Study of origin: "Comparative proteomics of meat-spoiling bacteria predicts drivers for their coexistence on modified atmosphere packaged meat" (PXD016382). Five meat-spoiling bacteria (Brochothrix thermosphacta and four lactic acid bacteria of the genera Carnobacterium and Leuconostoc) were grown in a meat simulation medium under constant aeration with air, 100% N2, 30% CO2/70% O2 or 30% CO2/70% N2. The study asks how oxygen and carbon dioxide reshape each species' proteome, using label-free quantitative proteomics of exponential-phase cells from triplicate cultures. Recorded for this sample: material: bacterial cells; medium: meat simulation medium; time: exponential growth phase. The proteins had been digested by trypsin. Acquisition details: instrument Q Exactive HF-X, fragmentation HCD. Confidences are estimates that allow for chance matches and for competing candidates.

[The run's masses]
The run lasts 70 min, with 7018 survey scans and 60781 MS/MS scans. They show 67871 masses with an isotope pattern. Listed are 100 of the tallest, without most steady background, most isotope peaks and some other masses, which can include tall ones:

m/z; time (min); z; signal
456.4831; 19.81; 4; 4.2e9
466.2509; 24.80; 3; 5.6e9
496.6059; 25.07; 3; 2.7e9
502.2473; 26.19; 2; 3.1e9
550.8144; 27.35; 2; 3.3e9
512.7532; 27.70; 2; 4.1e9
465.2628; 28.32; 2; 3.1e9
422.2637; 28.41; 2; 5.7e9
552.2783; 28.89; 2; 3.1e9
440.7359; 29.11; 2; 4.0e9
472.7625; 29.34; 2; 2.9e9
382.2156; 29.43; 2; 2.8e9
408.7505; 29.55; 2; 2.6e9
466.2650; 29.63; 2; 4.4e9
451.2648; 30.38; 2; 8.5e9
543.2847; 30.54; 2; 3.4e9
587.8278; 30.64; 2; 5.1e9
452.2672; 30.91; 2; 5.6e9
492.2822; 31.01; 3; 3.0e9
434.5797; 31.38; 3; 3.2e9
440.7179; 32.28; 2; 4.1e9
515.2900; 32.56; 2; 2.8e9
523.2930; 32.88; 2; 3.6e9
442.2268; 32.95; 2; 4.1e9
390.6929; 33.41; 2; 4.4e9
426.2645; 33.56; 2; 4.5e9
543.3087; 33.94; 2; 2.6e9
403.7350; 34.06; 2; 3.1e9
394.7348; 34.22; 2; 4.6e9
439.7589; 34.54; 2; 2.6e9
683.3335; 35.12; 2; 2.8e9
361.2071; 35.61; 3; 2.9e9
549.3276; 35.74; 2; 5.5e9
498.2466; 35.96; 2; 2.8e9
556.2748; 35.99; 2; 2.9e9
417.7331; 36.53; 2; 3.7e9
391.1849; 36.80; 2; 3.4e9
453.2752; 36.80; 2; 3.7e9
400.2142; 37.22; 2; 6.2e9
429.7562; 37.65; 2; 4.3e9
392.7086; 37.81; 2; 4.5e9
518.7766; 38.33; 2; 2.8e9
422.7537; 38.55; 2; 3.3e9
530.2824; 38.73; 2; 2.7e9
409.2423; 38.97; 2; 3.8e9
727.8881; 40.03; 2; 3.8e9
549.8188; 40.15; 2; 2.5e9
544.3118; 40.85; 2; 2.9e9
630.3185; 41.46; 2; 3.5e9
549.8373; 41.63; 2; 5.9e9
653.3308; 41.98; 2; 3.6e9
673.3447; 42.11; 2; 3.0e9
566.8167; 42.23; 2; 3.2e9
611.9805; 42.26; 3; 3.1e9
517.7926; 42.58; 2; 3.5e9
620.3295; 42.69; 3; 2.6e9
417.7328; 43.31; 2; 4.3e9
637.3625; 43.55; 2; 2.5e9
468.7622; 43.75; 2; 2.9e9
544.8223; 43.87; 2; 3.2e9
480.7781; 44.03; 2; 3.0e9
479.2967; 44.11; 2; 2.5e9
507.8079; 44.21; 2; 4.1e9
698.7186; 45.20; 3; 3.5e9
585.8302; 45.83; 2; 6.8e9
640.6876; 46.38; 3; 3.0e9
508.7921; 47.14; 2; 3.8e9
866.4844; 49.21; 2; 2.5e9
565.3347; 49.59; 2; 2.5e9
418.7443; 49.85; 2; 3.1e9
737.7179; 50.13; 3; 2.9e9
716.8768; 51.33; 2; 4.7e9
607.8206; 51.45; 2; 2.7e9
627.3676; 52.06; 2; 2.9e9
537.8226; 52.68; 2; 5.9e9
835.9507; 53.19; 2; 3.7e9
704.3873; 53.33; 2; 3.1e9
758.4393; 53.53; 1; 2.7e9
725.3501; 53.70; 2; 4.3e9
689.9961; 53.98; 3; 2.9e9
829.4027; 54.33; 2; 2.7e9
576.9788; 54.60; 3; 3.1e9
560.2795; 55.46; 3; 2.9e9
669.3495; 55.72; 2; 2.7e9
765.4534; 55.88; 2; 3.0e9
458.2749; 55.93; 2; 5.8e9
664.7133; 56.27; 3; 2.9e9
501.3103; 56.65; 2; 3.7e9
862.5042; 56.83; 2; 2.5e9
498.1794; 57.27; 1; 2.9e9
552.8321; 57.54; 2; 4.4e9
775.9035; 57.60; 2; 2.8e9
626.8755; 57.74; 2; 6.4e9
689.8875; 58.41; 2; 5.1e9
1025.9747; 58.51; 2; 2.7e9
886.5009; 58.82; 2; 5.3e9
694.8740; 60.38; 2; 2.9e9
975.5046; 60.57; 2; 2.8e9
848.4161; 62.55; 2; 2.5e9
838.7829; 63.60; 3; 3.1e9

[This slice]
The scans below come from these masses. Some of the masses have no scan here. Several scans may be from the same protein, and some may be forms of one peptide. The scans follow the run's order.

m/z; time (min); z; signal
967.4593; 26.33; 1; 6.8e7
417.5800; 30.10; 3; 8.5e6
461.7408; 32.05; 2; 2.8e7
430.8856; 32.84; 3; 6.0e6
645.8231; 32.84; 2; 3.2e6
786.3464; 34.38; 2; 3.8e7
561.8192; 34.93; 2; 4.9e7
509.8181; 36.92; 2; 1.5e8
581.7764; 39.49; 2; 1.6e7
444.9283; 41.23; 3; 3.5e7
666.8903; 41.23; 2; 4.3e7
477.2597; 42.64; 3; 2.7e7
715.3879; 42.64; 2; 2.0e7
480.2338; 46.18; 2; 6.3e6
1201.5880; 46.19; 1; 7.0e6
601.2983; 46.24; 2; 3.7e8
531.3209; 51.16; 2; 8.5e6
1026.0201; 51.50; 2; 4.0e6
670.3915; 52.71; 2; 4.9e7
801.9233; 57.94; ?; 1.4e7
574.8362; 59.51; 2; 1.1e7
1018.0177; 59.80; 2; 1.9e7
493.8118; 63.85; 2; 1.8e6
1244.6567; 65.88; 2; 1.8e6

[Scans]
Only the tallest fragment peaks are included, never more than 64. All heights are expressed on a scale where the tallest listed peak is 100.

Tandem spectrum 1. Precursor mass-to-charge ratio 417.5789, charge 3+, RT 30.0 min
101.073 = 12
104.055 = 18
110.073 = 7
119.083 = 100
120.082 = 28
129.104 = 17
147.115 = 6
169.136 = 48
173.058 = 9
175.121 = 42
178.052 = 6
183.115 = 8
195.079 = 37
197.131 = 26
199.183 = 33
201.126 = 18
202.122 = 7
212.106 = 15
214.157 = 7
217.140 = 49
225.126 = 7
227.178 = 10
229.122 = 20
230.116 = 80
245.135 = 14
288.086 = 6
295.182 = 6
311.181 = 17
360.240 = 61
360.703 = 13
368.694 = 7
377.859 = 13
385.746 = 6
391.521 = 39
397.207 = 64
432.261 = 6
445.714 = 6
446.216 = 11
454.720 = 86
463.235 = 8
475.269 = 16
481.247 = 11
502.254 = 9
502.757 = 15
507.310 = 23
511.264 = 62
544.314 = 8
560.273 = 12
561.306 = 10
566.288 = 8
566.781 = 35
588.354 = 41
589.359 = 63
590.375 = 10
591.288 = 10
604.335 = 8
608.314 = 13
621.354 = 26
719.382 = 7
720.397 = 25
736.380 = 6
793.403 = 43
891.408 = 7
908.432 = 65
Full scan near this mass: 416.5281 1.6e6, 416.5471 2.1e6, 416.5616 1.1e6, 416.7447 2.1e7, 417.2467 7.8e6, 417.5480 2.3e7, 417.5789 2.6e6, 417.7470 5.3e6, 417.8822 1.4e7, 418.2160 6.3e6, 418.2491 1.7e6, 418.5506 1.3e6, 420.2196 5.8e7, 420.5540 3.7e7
Sequences that fit: {"HELTPAEVVKK": 0.60}
Source protein: acetyl-CoA carboxytransferase (KII88_02090, A0AB35FXM2), if the peptide is right
Fragment annotation:
ion	m/z
imm(H)	110.073
y1-18	129.104
y1	147.115
y7^2	385.746
b4-18	463.235
b4	481.247
b5-18	560.273

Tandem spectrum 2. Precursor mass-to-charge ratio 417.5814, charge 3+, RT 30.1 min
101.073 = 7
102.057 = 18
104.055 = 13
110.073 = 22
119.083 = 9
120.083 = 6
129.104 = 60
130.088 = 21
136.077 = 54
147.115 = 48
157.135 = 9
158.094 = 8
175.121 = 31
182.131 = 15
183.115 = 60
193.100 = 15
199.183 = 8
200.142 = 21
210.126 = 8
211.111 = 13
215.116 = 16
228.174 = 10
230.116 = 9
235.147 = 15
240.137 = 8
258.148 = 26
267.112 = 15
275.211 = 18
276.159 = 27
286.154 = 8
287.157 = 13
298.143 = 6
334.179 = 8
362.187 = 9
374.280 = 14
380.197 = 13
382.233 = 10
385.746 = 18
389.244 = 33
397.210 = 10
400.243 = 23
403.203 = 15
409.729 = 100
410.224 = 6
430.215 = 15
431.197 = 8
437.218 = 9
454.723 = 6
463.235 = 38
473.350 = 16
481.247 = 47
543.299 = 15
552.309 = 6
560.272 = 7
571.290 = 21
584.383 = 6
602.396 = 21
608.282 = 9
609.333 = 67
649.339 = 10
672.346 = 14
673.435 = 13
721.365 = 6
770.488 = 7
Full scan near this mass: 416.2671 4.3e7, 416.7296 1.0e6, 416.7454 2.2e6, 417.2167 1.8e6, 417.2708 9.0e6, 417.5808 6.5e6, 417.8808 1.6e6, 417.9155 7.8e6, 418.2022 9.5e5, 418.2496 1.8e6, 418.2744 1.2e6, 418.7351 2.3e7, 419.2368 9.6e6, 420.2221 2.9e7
Sequences that fit: {"HELTPAEVVKK": 0.99}
Source protein: acetyl-CoA carboxytransferase (KII88_02090, A0AB35FXM2)
Fragment annotation:
ion	m/z
imm(E)	102.057
imm(H)	110.073
y1-18	129.104
y1-17	130.088
y1	147.115
b2	267.112
y2	275.211
int PAE	298.143
b3-18	362.187
y3	374.280
b3	380.197
y7^2	385.746
int PAEV	397.210
b4-18	463.235
y4	473.350
b4	481.247
y5-18	584.383
y5	602.396
b6	649.339
y6	673.435
y7	770.488

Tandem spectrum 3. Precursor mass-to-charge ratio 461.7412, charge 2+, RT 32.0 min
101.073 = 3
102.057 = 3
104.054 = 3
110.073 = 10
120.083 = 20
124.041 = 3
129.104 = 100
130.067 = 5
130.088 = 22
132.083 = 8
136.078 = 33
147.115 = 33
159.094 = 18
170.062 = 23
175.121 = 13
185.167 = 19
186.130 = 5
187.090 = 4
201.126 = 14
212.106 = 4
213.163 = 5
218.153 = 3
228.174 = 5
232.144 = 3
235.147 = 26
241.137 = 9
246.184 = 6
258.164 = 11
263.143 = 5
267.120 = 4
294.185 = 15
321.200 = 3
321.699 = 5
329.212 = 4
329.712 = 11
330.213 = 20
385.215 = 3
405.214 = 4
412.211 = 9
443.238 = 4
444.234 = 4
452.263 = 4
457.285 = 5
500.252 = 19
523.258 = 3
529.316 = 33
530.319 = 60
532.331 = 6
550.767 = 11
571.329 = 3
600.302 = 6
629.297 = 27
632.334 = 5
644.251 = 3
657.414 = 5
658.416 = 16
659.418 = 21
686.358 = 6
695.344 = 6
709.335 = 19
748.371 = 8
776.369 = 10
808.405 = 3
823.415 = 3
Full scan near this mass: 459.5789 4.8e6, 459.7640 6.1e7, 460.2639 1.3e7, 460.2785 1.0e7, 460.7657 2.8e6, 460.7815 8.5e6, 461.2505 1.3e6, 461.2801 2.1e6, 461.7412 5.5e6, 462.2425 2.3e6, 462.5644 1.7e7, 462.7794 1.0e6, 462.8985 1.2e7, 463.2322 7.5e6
Sequences that fit: {"RLDDEFK": 0.95}
Source protein: acetyl-CoA carboxytransferase (KII88_02090, A0AB35FXM2)
Fragment annotation:
ion	m/z
imm(E)	102.057
imm(F)	120.083
y1-18	129.104
y1-17	130.088
y1	147.115
y2	294.185
y3-18	405.214
b4	500.252
b5	629.297
a6	748.371
b6	776.369
Another precursor seems to contribute: WVGGYHDNPNVK, 3+, precursor 462.56. Ions: y2 246.184, y4 457.285, y5 571.329, y6 686.358, y7 823.415

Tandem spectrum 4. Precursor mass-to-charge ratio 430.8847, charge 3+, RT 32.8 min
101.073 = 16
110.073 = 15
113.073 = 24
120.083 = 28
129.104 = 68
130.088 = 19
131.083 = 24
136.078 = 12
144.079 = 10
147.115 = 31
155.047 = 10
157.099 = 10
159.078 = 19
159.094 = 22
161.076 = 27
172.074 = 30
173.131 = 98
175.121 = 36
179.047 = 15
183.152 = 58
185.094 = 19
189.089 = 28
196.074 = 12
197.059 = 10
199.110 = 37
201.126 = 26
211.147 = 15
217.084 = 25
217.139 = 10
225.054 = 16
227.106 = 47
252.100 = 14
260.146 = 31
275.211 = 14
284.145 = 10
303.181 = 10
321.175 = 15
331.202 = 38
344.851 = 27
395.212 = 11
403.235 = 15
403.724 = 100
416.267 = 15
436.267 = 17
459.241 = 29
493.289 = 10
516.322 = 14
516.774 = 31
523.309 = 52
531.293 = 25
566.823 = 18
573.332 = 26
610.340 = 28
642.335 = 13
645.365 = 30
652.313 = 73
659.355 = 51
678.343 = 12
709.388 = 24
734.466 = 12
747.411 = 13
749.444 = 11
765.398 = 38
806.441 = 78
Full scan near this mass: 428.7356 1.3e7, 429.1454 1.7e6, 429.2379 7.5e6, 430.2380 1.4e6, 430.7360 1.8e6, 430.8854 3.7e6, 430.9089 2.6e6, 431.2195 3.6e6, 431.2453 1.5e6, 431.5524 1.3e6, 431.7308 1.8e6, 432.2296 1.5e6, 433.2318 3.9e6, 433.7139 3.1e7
Sequences that fit: {"NGSPEPWGYRK": 0.99}
Source protein: acetyl-CoA carboxytransferase (KII88_02090, A0AB35FXM2)
Fragment annotation:
ion	m/z
y1-18	129.104
y1-17	130.088
imm(Y)	136.078
a2	144.079
y1	147.115
b2-17	155.047
imm(W)	159.094
b2	172.074
y8^3	344.851
y6-17^2	395.212
y6^2	403.724
y7-18^2	459.241
y8^2	516.774
y4	523.309
y5	709.388
y6	806.441

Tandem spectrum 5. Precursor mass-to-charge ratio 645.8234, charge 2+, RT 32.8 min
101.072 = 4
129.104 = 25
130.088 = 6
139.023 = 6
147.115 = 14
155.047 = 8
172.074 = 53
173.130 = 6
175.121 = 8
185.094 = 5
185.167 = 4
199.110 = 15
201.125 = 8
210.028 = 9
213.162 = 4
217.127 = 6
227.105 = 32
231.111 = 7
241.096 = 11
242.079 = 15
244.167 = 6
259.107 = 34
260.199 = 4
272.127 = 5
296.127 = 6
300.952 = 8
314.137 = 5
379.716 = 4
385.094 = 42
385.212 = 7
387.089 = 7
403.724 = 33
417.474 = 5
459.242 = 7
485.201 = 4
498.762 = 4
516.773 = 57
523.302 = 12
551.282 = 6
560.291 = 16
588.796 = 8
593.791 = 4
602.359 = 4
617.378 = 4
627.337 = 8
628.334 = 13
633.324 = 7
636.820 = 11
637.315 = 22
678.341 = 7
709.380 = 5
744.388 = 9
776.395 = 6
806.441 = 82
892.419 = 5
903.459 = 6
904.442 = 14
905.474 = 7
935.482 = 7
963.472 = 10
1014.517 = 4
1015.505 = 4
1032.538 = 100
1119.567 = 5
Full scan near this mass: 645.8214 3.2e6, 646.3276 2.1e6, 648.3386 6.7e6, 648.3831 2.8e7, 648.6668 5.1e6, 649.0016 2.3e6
Same neutral mass as scan 4, at another charge and at about the same time. The peaks in common include scan 4's b2, y1, y4, y5, y6, y6^2 and y8^2.
Sequences that fit: {"NGSPEPWGYRK": 0.99}
Source protein: acetyl-CoA carboxytransferase (KII88_02090, A0AB35FXM2)
Fragment annotation:
ion	m/z
y1-18	129.104
y1-17	130.088
y1	147.115
b2-17	155.047
b2	172.074
int SP	185.094
int PE-28	199.110
int PE	227.105
a3	231.111
b3-18	241.096
b3-17	242.079
b3	259.107
int SPE-18	296.127
int SPE	314.137
y6^2	403.724
y7-18^2	459.242
b5	485.201
y8^2	516.773
y4	523.302
y9-18^2	551.282
y9^2	560.291
y10^2	588.796
precursor-18^2	636.820
precursor-17^2	637.315
y5	709.380
y6	806.441
y7	935.482
y8-18	1014.517
y8-17	1015.505
y8	1032.538
y9	1119.567

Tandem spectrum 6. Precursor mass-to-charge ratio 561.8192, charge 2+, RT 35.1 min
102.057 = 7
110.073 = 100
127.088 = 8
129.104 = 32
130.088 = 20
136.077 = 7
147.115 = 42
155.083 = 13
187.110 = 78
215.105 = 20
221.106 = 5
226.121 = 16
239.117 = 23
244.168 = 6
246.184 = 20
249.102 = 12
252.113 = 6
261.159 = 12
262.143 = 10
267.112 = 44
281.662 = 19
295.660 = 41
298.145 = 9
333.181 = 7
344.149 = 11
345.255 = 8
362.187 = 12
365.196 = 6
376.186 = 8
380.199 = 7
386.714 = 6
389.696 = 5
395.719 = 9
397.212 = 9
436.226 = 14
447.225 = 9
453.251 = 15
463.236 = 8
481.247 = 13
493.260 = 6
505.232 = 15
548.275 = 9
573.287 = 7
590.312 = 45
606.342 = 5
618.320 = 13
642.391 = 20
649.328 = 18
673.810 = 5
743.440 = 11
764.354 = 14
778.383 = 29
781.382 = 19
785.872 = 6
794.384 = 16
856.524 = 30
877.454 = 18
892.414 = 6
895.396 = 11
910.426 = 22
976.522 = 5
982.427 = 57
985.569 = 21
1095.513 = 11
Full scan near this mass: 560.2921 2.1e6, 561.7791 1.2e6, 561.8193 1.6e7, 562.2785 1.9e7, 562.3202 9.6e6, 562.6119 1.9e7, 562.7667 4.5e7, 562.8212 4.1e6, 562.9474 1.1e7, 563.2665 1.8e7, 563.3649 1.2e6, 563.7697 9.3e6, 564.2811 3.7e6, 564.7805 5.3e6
Against scan 2, the neutral mass is about 128.10 Da lighter. The peaks in common include scan 2's b2, b3, b4 and y1. Moved by the same mass: scan 2's y3 to 246.184 (y2 here), y4 to 345.255 (y3 here), y7 to 642.391 (y6 here).
Sequences that fit: {"HELTPAEVVK": 0.99}
Source protein: acetyl-CoA carboxytransferase (KII88_02090, A0AB35FXM2)
Fragment annotation:
ion	m/z
imm(E)	102.057
imm(H)	110.073
y1-18	129.104
y1-17	130.088
y1	147.115
a2	239.117
y2	246.184
b2-18	249.102
b2	267.112
int PAE	298.145
y3	345.255
b3-18	362.187
b3	380.199
b7^2	389.696
int PAEV	397.212
a4	453.251
b4-18	463.236
b4	481.247
y6	642.391
y7	743.440
b7	778.383
y8	856.524
b8	877.454
b9	976.522
y9	985.569
Another precursor seems to contribute: DVEYIEDNK, 2+, precursor 562.76. Ions: b2 215.105, y2 261.159, b3 344.149, y3 376.186, y4 505.232, y5 618.320, y6 781.382, y7 910.426

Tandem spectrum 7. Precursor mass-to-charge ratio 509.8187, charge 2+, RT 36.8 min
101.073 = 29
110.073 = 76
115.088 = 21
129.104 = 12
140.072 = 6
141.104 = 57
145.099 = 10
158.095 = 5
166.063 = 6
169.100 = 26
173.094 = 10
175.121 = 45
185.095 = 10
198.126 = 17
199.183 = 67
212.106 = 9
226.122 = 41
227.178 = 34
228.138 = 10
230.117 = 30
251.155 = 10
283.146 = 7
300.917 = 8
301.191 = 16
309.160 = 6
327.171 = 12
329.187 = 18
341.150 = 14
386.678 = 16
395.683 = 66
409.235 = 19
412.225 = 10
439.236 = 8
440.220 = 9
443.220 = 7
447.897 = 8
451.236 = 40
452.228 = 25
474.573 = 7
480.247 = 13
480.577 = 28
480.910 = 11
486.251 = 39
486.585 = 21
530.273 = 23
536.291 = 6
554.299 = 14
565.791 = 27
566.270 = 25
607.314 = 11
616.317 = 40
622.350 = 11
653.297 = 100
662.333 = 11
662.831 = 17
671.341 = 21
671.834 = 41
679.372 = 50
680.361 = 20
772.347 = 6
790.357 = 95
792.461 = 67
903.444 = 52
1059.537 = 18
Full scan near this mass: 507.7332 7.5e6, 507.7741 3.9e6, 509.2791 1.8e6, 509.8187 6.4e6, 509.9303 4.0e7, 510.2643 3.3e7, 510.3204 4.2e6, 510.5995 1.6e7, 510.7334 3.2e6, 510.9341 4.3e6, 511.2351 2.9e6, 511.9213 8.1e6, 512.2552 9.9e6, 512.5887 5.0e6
Sequences that fit: {"IILGGGVPHR": 0.99}
Source protein: Fructokinase (KII88_01865, A0AB35FY96)
Fragment annotation:
ion	m/z
imm(H)	110.073
y1-17	158.095
y1	175.121
a2	199.183
b2	227.178
int LGG	228.138
y3	409.235
y6	622.350
y7	679.372
y8	792.461
Another precursor seems to contribute: APQTAGVIHSDFER, 3+, precursor 509.93. Ions: b2 169.100, y3 451.236, y5 653.297, y6 790.357, y7 903.444, y9 1059.537

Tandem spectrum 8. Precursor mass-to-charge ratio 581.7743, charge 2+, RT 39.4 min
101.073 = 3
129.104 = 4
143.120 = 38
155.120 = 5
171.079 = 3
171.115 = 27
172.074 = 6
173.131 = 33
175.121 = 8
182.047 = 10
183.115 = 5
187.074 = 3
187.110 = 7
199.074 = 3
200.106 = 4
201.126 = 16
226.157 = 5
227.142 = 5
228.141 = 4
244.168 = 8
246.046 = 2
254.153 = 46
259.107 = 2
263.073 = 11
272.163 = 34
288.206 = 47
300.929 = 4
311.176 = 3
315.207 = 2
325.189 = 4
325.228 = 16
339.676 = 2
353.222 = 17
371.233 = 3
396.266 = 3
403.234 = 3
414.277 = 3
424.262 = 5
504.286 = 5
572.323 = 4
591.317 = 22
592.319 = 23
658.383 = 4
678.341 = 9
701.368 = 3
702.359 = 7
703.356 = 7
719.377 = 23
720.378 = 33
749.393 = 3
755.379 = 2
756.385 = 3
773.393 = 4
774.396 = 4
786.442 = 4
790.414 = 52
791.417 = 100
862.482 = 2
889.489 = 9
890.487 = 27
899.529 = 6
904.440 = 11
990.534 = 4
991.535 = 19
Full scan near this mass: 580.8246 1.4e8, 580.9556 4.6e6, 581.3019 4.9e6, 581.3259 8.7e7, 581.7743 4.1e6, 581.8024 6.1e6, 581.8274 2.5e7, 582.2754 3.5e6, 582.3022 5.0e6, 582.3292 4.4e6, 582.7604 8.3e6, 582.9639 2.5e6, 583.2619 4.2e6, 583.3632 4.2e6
Sequences that fit: no peptide assigned

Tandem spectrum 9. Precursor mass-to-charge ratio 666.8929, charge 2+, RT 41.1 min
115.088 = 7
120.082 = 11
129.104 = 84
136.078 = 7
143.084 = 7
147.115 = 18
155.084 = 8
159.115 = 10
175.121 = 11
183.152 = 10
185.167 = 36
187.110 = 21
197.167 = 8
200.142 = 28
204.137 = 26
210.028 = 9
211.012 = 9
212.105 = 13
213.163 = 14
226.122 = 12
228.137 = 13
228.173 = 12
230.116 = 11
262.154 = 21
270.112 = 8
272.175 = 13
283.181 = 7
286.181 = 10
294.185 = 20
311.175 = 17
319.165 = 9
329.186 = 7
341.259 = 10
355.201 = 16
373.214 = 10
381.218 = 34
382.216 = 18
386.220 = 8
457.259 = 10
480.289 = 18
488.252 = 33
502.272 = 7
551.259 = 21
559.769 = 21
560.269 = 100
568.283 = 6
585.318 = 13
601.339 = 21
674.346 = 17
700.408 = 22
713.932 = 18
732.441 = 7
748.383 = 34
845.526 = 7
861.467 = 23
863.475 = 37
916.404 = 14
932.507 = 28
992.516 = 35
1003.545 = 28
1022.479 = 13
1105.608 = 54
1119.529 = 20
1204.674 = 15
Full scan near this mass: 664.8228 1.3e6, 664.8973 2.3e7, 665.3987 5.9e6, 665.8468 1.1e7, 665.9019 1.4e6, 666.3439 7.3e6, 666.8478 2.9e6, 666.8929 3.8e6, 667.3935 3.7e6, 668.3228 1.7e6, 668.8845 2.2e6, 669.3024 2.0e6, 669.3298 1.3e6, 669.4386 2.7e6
Sequences that fit: {"KVIEYVIPESR": 0.90}
Source protein: acetyl-CoA carboxytransferase (KII88_02090, A0AB35FXM2)
Fragment annotation:
ion	m/z
imm(Y)	136.078
y1	175.121
b2	228.173
y2	262.154
b3	341.259
y4	488.252
y5	601.339
y6	700.408
b6	732.441
b7	845.526
y7	863.475
y8	992.516
y9	1105.608
y10	1204.674

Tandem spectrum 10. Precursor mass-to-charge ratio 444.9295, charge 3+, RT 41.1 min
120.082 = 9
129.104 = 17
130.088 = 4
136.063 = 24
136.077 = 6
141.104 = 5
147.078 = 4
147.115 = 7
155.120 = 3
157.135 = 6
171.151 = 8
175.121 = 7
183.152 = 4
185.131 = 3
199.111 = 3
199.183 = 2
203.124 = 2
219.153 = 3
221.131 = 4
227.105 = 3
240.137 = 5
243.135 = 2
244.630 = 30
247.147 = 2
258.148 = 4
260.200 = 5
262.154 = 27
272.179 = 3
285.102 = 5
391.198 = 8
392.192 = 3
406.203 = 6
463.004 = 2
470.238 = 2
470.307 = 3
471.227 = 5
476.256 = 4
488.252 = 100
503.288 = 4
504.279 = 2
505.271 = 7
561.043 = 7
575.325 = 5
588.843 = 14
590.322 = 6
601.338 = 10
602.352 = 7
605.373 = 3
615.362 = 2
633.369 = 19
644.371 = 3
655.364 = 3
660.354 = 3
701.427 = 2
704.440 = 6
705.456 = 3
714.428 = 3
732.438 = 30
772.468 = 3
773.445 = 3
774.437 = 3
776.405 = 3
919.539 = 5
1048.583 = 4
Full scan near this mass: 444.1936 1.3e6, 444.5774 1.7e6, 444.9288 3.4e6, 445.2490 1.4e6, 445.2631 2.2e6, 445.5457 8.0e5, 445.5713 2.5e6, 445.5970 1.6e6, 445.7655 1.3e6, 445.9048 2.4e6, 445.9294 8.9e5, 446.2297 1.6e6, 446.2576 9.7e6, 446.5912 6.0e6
Same neutral mass as scan 9, at another charge and at about the same time. Recurring here: that scan's b6, y1, y2, y4 and y5.
Sequences that fit: {"KVIEYVIPESR": 0.99}
Source protein: acetyl-CoA carboxytransferase (KII88_02090, A0AB35FXM2)
Fragment annotation:
ion	m/z
imm(Y)	136.077
y1	175.121
int PE-28	199.111
int PE	227.105
int IE	243.135
y4^2	244.630
y2	262.154
y3	391.198
int IEY	406.203
y4-18	470.238
b4	470.307
y4-17	471.227
y4	488.252
int VIEY	505.271
y5	601.338
a5	605.373
b5-18	615.362
b5	633.369
a6	704.440
b6-18	714.428
b6	732.438

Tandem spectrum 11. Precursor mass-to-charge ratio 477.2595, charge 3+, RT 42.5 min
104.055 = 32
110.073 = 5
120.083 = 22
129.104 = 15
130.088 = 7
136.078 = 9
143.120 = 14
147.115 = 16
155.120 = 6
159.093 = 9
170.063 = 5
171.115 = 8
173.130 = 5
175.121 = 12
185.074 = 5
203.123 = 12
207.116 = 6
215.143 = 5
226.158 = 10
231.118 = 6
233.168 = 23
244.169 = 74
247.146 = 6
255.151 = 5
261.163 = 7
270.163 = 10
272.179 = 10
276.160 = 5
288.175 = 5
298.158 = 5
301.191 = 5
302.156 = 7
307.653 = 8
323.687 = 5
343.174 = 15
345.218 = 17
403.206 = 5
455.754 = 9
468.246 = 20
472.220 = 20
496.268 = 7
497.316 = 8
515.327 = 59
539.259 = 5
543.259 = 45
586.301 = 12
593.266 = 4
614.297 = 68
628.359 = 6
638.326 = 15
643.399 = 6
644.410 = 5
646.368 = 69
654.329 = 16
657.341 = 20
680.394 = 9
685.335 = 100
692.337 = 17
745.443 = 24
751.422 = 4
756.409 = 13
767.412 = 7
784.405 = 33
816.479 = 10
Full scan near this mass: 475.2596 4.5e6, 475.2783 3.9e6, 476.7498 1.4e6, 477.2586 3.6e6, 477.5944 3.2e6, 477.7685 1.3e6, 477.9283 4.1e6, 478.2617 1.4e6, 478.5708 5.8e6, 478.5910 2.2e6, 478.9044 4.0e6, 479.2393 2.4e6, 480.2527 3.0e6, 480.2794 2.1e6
Sequences that fit: {"RADEAAAVMGLTPK": 0.99}
Source protein: acetyl-CoA carboxytransferase (KII88_02090, A0AB35FXM2)
Fragment annotation:
ion	m/z
imm(M)	104.055
y1-18	129.104
y1-17	130.088
int AV-28	143.120
y1	147.115
int AV	171.115
int VM-28	203.123
int LT	215.143
y2-18	226.158
int VM	231.118
y2	244.169
int AVM	302.156
b6^2	307.653
y6^2	323.687
b3	343.174
y3	345.218
int MGLT	403.206
b4	472.220
y5-18	497.316
y5	515.327
b5	543.259
a6	586.301
b6	614.297
y6-18	628.359
y6	646.368
a7	657.341
b7	685.335
y7	745.443
a8	756.409
b8	784.405
y8	816.479

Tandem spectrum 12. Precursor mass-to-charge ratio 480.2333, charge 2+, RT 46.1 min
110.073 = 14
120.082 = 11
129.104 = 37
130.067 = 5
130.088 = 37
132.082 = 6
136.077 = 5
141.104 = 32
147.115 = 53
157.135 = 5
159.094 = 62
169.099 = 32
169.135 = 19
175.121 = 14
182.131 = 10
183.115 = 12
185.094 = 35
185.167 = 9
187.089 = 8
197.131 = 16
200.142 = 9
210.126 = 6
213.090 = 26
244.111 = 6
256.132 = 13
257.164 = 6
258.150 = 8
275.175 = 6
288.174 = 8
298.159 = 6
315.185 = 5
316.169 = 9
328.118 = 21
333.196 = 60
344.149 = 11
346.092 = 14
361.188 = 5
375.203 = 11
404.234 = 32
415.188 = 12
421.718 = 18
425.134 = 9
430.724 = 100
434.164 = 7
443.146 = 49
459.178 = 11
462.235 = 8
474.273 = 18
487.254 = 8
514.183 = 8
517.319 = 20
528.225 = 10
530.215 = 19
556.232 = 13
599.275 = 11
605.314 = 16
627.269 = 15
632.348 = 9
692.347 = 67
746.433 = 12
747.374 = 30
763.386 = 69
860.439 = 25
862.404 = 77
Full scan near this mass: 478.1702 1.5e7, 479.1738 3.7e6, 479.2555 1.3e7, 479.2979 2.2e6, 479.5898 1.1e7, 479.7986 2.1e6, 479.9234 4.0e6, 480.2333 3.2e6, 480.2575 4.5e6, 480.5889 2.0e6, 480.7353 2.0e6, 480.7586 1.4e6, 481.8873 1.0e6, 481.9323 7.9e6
Sequences that fit: {"PDDDIAWK": 0.99}
Source protein: Fructokinase (KII88_01865, A0AB35FY96)
Fragment annotation:
ion	m/z
y1-18	129.104
y1-17	130.088
y1	147.115
imm(W)	159.094
a2	185.094
b2	213.090
y2-18	315.185
y2-17	316.169
b3	328.118
y2	333.196
int DDI	344.149
int DDD	346.092
y3	404.234
int DDIA	415.188
b4-18	425.134
b4	443.146
int DDDI	459.178
y4	517.319
b5	556.232
a6	599.275
b6	627.269
y5	632.348
y6	747.374
y7	862.404

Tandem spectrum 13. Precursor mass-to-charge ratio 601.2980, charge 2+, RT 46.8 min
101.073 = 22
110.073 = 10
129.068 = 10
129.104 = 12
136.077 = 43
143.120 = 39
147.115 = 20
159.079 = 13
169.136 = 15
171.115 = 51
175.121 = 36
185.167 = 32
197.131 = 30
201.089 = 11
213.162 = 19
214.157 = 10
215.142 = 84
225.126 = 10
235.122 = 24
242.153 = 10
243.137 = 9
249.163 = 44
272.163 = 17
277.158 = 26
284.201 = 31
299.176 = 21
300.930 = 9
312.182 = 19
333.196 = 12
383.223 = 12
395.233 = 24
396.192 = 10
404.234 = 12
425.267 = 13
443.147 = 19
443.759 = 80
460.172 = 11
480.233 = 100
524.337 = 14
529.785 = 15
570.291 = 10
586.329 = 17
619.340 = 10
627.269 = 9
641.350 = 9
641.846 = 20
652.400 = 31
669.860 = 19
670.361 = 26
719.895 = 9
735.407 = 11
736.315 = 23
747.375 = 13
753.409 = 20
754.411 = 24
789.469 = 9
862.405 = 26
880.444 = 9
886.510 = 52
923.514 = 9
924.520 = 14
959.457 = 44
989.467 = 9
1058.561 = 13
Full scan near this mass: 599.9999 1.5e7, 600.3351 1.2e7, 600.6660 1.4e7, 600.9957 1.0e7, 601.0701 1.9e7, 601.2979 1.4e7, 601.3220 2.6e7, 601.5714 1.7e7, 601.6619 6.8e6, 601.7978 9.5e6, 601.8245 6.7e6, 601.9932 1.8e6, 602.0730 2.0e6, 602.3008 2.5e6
Compared with scan 12, this peptide measures about 242.13 Da heavier. Recurring here: scan 12's y1, y2, y3, y6 and y7.
Sequences that fit: {"EIPDDDIAWK": 0.99}
Source protein: Fructokinase (KII88_01865, A0AB35FY96)
Fragment annotation:
ion	m/z
y1-18	129.104
y1	147.115
a2	215.142
b2-18	225.126
b2	243.137
y2	333.196
y3	404.234
int PDDD	443.147
y8^2	480.233
int PDDDIA	627.269
y6	747.375
y7	862.405
y8	959.457
Another precursor seems to contribute: YLAESGDPVGLQIGDPHQVIHR, 4+, precursor 601.07. Ions: y1 175.121, b2 277.158, y2 312.182, y3 425.267, y4 524.337, y5 652.400, y7 886.510, b10 989.467, y9 1058.561

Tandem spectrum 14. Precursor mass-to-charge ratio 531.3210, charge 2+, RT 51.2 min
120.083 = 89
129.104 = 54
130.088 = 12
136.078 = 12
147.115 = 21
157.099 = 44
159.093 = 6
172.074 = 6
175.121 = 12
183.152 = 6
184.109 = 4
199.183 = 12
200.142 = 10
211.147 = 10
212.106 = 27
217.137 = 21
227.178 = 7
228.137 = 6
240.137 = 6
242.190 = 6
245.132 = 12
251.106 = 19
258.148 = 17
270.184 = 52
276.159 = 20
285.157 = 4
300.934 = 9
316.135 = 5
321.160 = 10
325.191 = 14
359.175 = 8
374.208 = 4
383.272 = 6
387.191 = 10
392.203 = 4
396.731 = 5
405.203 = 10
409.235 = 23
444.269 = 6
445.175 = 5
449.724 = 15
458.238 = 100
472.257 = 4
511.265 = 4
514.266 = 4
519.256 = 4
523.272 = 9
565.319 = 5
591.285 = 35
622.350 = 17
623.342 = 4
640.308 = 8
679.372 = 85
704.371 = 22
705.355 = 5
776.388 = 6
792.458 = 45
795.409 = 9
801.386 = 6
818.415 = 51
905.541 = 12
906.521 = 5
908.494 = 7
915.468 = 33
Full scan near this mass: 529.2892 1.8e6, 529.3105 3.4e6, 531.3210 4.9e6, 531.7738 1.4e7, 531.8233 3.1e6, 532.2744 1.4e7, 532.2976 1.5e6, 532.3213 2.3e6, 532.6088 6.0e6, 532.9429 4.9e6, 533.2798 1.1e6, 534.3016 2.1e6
Compared with scan 7, this peptide measures about 43.00 Da heavier. The peaks in common include scan 7's y1, y3, y6, y7 and y8. Shifted by that mass: that scan's b2 to 270.184.
Sequences that fit: {"(+43.01)-IILGGGVPHR": 0.85}
Source protein: Fructokinase (KII88_01865, A0AB35FY96)
Fragment annotation:
ion	m/z
a1	129.104
b1	157.099
int GGG	172.074
y1	175.121
int LGG	228.137
a2	242.190
b2	270.184
int LGGG	285.157
b3	383.272
y8^2	396.731
y3	409.235
y6	622.350
y7	679.372
y8	792.458
y9	905.541

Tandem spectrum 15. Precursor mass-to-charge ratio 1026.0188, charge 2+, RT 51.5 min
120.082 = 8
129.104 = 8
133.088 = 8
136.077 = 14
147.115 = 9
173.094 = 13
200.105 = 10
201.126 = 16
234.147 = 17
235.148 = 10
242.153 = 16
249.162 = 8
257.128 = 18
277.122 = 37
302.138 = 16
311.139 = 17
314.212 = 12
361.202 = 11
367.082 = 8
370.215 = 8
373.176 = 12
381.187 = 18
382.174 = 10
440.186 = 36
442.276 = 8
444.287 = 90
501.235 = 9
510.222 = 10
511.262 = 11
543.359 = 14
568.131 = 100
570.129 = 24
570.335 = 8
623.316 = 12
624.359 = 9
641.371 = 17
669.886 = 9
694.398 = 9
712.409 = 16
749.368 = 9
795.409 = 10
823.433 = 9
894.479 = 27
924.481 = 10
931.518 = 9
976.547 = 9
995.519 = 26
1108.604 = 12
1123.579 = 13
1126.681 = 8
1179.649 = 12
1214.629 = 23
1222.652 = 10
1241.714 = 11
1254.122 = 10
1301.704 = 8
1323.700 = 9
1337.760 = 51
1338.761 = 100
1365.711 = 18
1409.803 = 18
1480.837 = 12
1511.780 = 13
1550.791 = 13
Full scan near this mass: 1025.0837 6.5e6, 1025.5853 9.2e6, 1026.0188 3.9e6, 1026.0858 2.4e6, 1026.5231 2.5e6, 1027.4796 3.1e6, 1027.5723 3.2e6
Sequences that fit: {"TAEAQGQGEAIATSILESM(+15.99)K": 0.99}
Source protein: acetyl-CoA carboxytransferase (KII88_02090, A0AB35FXM2)
Fragment annotation:
ion	m/z
y1-18	129.104
y1	147.115
b2	173.094
int AQG	257.128
y2-17	277.122
b3	302.138
int SIL	314.212
b4	373.176
y3	381.187
b5	501.235
y5	623.316
y7	823.433
y8	924.481
y9-64	931.518
y9	995.519
y10	1108.604
y11	1179.649
y13-64	1301.704
y13	1365.711
y15	1550.791

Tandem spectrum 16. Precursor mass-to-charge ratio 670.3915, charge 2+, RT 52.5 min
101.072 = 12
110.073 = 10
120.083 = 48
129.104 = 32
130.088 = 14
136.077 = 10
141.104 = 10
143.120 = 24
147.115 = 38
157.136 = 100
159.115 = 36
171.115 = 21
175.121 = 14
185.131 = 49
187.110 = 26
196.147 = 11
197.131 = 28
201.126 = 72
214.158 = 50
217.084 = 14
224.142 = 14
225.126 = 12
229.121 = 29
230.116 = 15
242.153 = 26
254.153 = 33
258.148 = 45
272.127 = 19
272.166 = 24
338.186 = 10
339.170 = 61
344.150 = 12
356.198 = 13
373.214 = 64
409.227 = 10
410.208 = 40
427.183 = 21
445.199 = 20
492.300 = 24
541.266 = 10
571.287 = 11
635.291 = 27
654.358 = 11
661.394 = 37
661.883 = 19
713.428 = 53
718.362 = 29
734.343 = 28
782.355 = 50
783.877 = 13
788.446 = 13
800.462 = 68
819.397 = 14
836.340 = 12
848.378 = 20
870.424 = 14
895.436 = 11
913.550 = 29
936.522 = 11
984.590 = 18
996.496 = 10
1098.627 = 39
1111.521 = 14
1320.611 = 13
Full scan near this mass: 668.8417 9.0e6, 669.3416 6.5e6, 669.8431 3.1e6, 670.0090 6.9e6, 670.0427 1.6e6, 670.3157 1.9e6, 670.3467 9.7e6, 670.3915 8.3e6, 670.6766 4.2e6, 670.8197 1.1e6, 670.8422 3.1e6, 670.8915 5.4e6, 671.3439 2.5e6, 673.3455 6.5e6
Sequences that fit: {"QLNALSPQDLIK": 0.99}
Source protein: acetyl-CoA carboxytransferase (KII88_02090, A0AB35FXM2)
Fragment annotation:
ion	m/z
a1	101.072
y1-18	129.104
y1-17	130.088
y1	147.115
a2	214.158
b2-18	224.142
b2-17	225.126
b2	242.153
int ALS-18	254.153
int ALS	272.166
b3-18	338.186
b3-17	339.170
b3	356.198
b4-18	409.227
b4-17	410.208
precursor-17^2	661.883
y6	713.428
y7	800.462
y8	913.550
y9	984.590
y10	1098.627

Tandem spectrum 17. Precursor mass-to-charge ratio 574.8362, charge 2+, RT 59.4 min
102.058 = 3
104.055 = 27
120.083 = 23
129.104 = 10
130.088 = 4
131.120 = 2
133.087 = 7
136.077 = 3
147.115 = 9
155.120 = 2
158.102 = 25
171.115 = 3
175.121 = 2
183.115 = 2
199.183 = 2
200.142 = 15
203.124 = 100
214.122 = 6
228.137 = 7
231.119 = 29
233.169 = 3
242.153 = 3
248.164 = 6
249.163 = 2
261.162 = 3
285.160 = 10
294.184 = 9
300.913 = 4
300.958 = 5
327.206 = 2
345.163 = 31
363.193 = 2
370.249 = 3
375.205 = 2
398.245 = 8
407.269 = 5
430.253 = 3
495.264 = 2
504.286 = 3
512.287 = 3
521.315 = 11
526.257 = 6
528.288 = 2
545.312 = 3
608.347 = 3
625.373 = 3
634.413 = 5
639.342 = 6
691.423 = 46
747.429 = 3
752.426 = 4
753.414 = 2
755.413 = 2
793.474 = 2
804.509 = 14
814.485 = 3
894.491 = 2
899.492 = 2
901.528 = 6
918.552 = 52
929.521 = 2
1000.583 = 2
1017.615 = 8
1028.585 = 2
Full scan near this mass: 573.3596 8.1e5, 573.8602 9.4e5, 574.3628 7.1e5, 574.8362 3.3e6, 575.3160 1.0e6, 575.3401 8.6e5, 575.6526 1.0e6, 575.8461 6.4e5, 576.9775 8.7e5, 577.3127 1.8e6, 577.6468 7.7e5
Sequences that fit: {"MVNIGLNLFK": 0.99}
Source protein: acetyl-CoA carboxytransferase (KII88_02090, A0AB35FXM2)
Fragment annotation:
ion	m/z
imm(M)	104.055
imm(F)	120.083
y1-18	129.104
y1-17	130.088
y1	147.115
int IG	171.115
int NI-28	200.142
a2	203.124
int VN	214.122
int NI	228.137
b2	231.119
int LF-28	233.169
int LF	261.162
int NIG	285.160
y2	294.184
int VNI	327.206
b3	345.163
int NLF	375.205
int NIGL	398.245
y3	407.269
y4-17	504.286
y4	521.315
y6	691.423
y7	804.509
y8-17	901.528
y8	918.552
y9	1017.615

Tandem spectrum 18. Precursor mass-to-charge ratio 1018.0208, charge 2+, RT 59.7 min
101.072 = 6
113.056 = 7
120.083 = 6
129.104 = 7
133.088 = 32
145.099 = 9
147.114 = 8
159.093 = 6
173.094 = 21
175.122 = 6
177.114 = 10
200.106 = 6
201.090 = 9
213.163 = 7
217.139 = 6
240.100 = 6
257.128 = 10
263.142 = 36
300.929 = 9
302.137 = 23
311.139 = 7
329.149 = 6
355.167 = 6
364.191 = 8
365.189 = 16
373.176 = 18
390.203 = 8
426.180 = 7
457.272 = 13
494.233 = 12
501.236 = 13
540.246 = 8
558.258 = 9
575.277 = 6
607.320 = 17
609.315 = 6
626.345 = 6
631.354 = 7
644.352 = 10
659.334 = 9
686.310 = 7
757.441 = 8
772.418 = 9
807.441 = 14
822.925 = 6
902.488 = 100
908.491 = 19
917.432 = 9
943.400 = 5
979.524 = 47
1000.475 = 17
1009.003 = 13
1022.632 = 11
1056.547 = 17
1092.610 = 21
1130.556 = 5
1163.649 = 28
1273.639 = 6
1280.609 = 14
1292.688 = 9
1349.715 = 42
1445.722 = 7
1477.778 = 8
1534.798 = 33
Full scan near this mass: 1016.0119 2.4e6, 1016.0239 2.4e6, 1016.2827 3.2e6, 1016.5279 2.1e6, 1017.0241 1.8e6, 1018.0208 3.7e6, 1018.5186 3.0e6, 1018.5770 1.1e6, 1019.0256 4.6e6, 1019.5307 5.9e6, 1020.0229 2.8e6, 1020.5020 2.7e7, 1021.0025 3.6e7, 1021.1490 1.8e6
Relative to scan 15, this peptide measures about 16.00 Da lighter. The peaks in common include scan 15's b2, b3, b4, b5 and y1. Shifted by that mass: scan 15's y3 to 365.189, y5 to 607.320, y7 to 807.441, y8 to 908.491, y9 to 979.524.
Sequences that fit: {"TAEAQGQGEAIATSILESMK": 0.99}
Source protein: acetyl-CoA carboxytransferase (KII88_02090, A0AB35FXM2)
Fragment annotation:
ion	m/z
imm(Q)	101.072
y1-18	129.104
a2	145.099
y1	147.114
b2	173.094
int AQ	200.106
int AE	201.090
int AQG	257.128
b3	302.137
int EAQ-18	311.139
int EAQ	329.149
b4-18	355.167
y3	365.189
b4	373.176
y4	494.233
b5	501.236
b6-18	540.246
b6	558.258
y5	607.320
y7	807.441
y16-18^2	822.925
y8	908.491
y9	979.524
precursor-18^2	1009.003
y10	1092.610
y11	1163.649
y12	1292.688
y13	1349.715
y14	1477.778
y15	1534.798

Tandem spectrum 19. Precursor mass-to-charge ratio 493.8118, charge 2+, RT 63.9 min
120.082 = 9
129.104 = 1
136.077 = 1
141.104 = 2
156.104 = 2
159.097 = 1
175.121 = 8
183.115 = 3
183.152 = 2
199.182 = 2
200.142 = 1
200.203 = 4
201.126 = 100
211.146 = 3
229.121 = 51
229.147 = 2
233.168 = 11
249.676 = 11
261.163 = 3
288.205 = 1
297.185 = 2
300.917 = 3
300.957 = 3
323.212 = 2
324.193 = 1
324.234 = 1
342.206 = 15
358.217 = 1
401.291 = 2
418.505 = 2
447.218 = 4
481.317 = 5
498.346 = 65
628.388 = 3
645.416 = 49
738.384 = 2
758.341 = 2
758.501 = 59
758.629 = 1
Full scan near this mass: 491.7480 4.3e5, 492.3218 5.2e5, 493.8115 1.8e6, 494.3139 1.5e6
Sequences that fit: {"DILFPLIR": 0.99}
Source protein: Fructokinase (KII88_01865, A0AB35FY96)
Fragment annotation:
ion	m/z
imm(F)	120.082
y1	175.121
int PL-28	183.152
a2	201.126
int PL	211.146
b2	229.121
int LF-28	233.168
y4^2	249.676
int LF	261.163
y2	288.205
y5^2	323.212
b3-18	324.193
int PLI	324.234
b3	342.206
int LFP	358.217
y3	401.291
y4-17	481.317
y4	498.346
y5-17	628.388
y5	645.416
y6	758.501

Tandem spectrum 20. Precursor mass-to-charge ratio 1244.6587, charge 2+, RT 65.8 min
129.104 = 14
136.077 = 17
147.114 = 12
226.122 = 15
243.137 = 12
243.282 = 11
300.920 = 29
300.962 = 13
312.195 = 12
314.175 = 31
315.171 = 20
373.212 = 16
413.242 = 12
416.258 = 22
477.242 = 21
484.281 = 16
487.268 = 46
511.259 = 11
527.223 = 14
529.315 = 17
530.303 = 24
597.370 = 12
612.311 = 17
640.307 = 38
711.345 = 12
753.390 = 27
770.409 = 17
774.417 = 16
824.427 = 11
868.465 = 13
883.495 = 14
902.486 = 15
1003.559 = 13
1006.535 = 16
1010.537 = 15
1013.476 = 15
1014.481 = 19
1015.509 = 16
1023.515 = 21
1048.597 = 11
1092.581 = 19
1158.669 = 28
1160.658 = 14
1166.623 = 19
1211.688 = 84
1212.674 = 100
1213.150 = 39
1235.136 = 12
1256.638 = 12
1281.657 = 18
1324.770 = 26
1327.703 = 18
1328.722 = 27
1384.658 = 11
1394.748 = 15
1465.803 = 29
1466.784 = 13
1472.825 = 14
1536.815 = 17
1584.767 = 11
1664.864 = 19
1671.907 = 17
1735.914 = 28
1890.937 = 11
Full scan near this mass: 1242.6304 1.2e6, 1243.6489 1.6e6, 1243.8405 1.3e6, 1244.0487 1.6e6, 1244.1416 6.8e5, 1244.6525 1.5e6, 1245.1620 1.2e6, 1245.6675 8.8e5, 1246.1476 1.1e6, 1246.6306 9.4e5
Sequences that fit: {"IEAYYIAQAALDYTM(+15.99)ILRPEK": 0.99}
Source protein: Fructokinase (KII88_01865, A0AB35FY96)
Fragment annotation:
ion	m/z
y1-18	129.104
imm(Y)	136.077
y1	147.114
b2	243.137
b3	314.175
y3	373.212
b4	477.242
int AYYI	511.259
y4	529.315
a5	612.311
b5	640.307
b6	753.390
b7	824.427
y15^2	868.465
y8	1003.559
y17^2	1006.535
b9	1023.515
y9	1166.623
y10	1281.657
y11	1394.748
y12	1465.803
y13-64	1472.825
y13	1536.815
y14	1664.864
y15	1735.914

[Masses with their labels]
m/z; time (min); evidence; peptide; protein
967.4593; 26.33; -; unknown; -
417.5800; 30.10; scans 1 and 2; HELTPAEVVKK; acetyl-CoA carboxytransferase (A0AB35FXM2)
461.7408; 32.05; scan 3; RLDDEFK; acetyl-CoA carboxytransferase (A0AB35FXM2)
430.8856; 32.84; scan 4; NGSPEPWGYRK; acetyl-CoA carboxytransferase (A0AB35FXM2)
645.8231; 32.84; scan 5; NGSPEPWGYRK; acetyl-CoA carboxytransferase (A0AB35FXM2)
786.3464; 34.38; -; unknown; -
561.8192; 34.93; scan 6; HELTPAEVVK; acetyl-CoA carboxytransferase (A0AB35FXM2)
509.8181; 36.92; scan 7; IILGGGVPHR; Fructokinase (A0AB35FY96)
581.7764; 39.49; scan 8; unknown; -
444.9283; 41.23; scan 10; KVIEYVIPESR; acetyl-CoA carboxytransferase (A0AB35FXM2)
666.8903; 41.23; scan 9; KVIEYVIPESR; acetyl-CoA carboxytransferase (A0AB35FXM2)
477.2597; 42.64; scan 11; RADEAAAVMGLTPK; acetyl-CoA carboxytransferase (A0AB35FXM2)
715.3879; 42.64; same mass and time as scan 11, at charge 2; RADEAAAVMGLTPK; acetyl-CoA carboxytransferase (A0AB35FXM2)
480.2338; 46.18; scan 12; PDDDIAWK; Fructokinase (A0AB35FY96)
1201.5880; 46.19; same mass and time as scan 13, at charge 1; EIPDDDIAWK; Fructokinase (A0AB35FY96)
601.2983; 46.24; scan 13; EIPDDDIAWK; Fructokinase (A0AB35FY96)
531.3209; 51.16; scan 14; (+43.01)-IILGGGVPHR; Fructokinase (A0AB35FY96)
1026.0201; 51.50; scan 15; TAEAQGQGEAIATSILESM(+15.99)K; acetyl-CoA carboxytransferase (A0AB35FXM2)
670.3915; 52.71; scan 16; QLNALSPQDLIK; acetyl-CoA carboxytransferase (A0AB35FXM2)
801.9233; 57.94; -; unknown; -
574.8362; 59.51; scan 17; MVNIGLNLFK; acetyl-CoA carboxytransferase (A0AB35FXM2)
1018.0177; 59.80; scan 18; TAEAQGQGEAIATSILESMK; acetyl-CoA carboxytransferase (A0AB35FXM2)
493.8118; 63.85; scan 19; DILFPLIR; Fructokinase (A0AB35FY96)
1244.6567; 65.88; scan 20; IEAYYIAQAALDYTM(+15.99)ILRPEK; Fructokinase (A0AB35FY96)

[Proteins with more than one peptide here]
- Scans 2, 3, 4, 5, 6, 9, 10, 11, 15, 16, 17 and 18: 9 peptides of acetyl-CoA carboxytransferase (KII88_02090, A0AB35FXM2). These scans cover residues 1-21, 86-96, 125-144, 197-210, 216-226 and 238-256 of its 265 residues. Scan 1 may belong here too.
- Scans 7, 12, 13, 14, 19 and 20: 5 peptides of Fructokinase (KII88_01865, A0AB35FY96). These scans cover residues 198-246 of its 288 residues.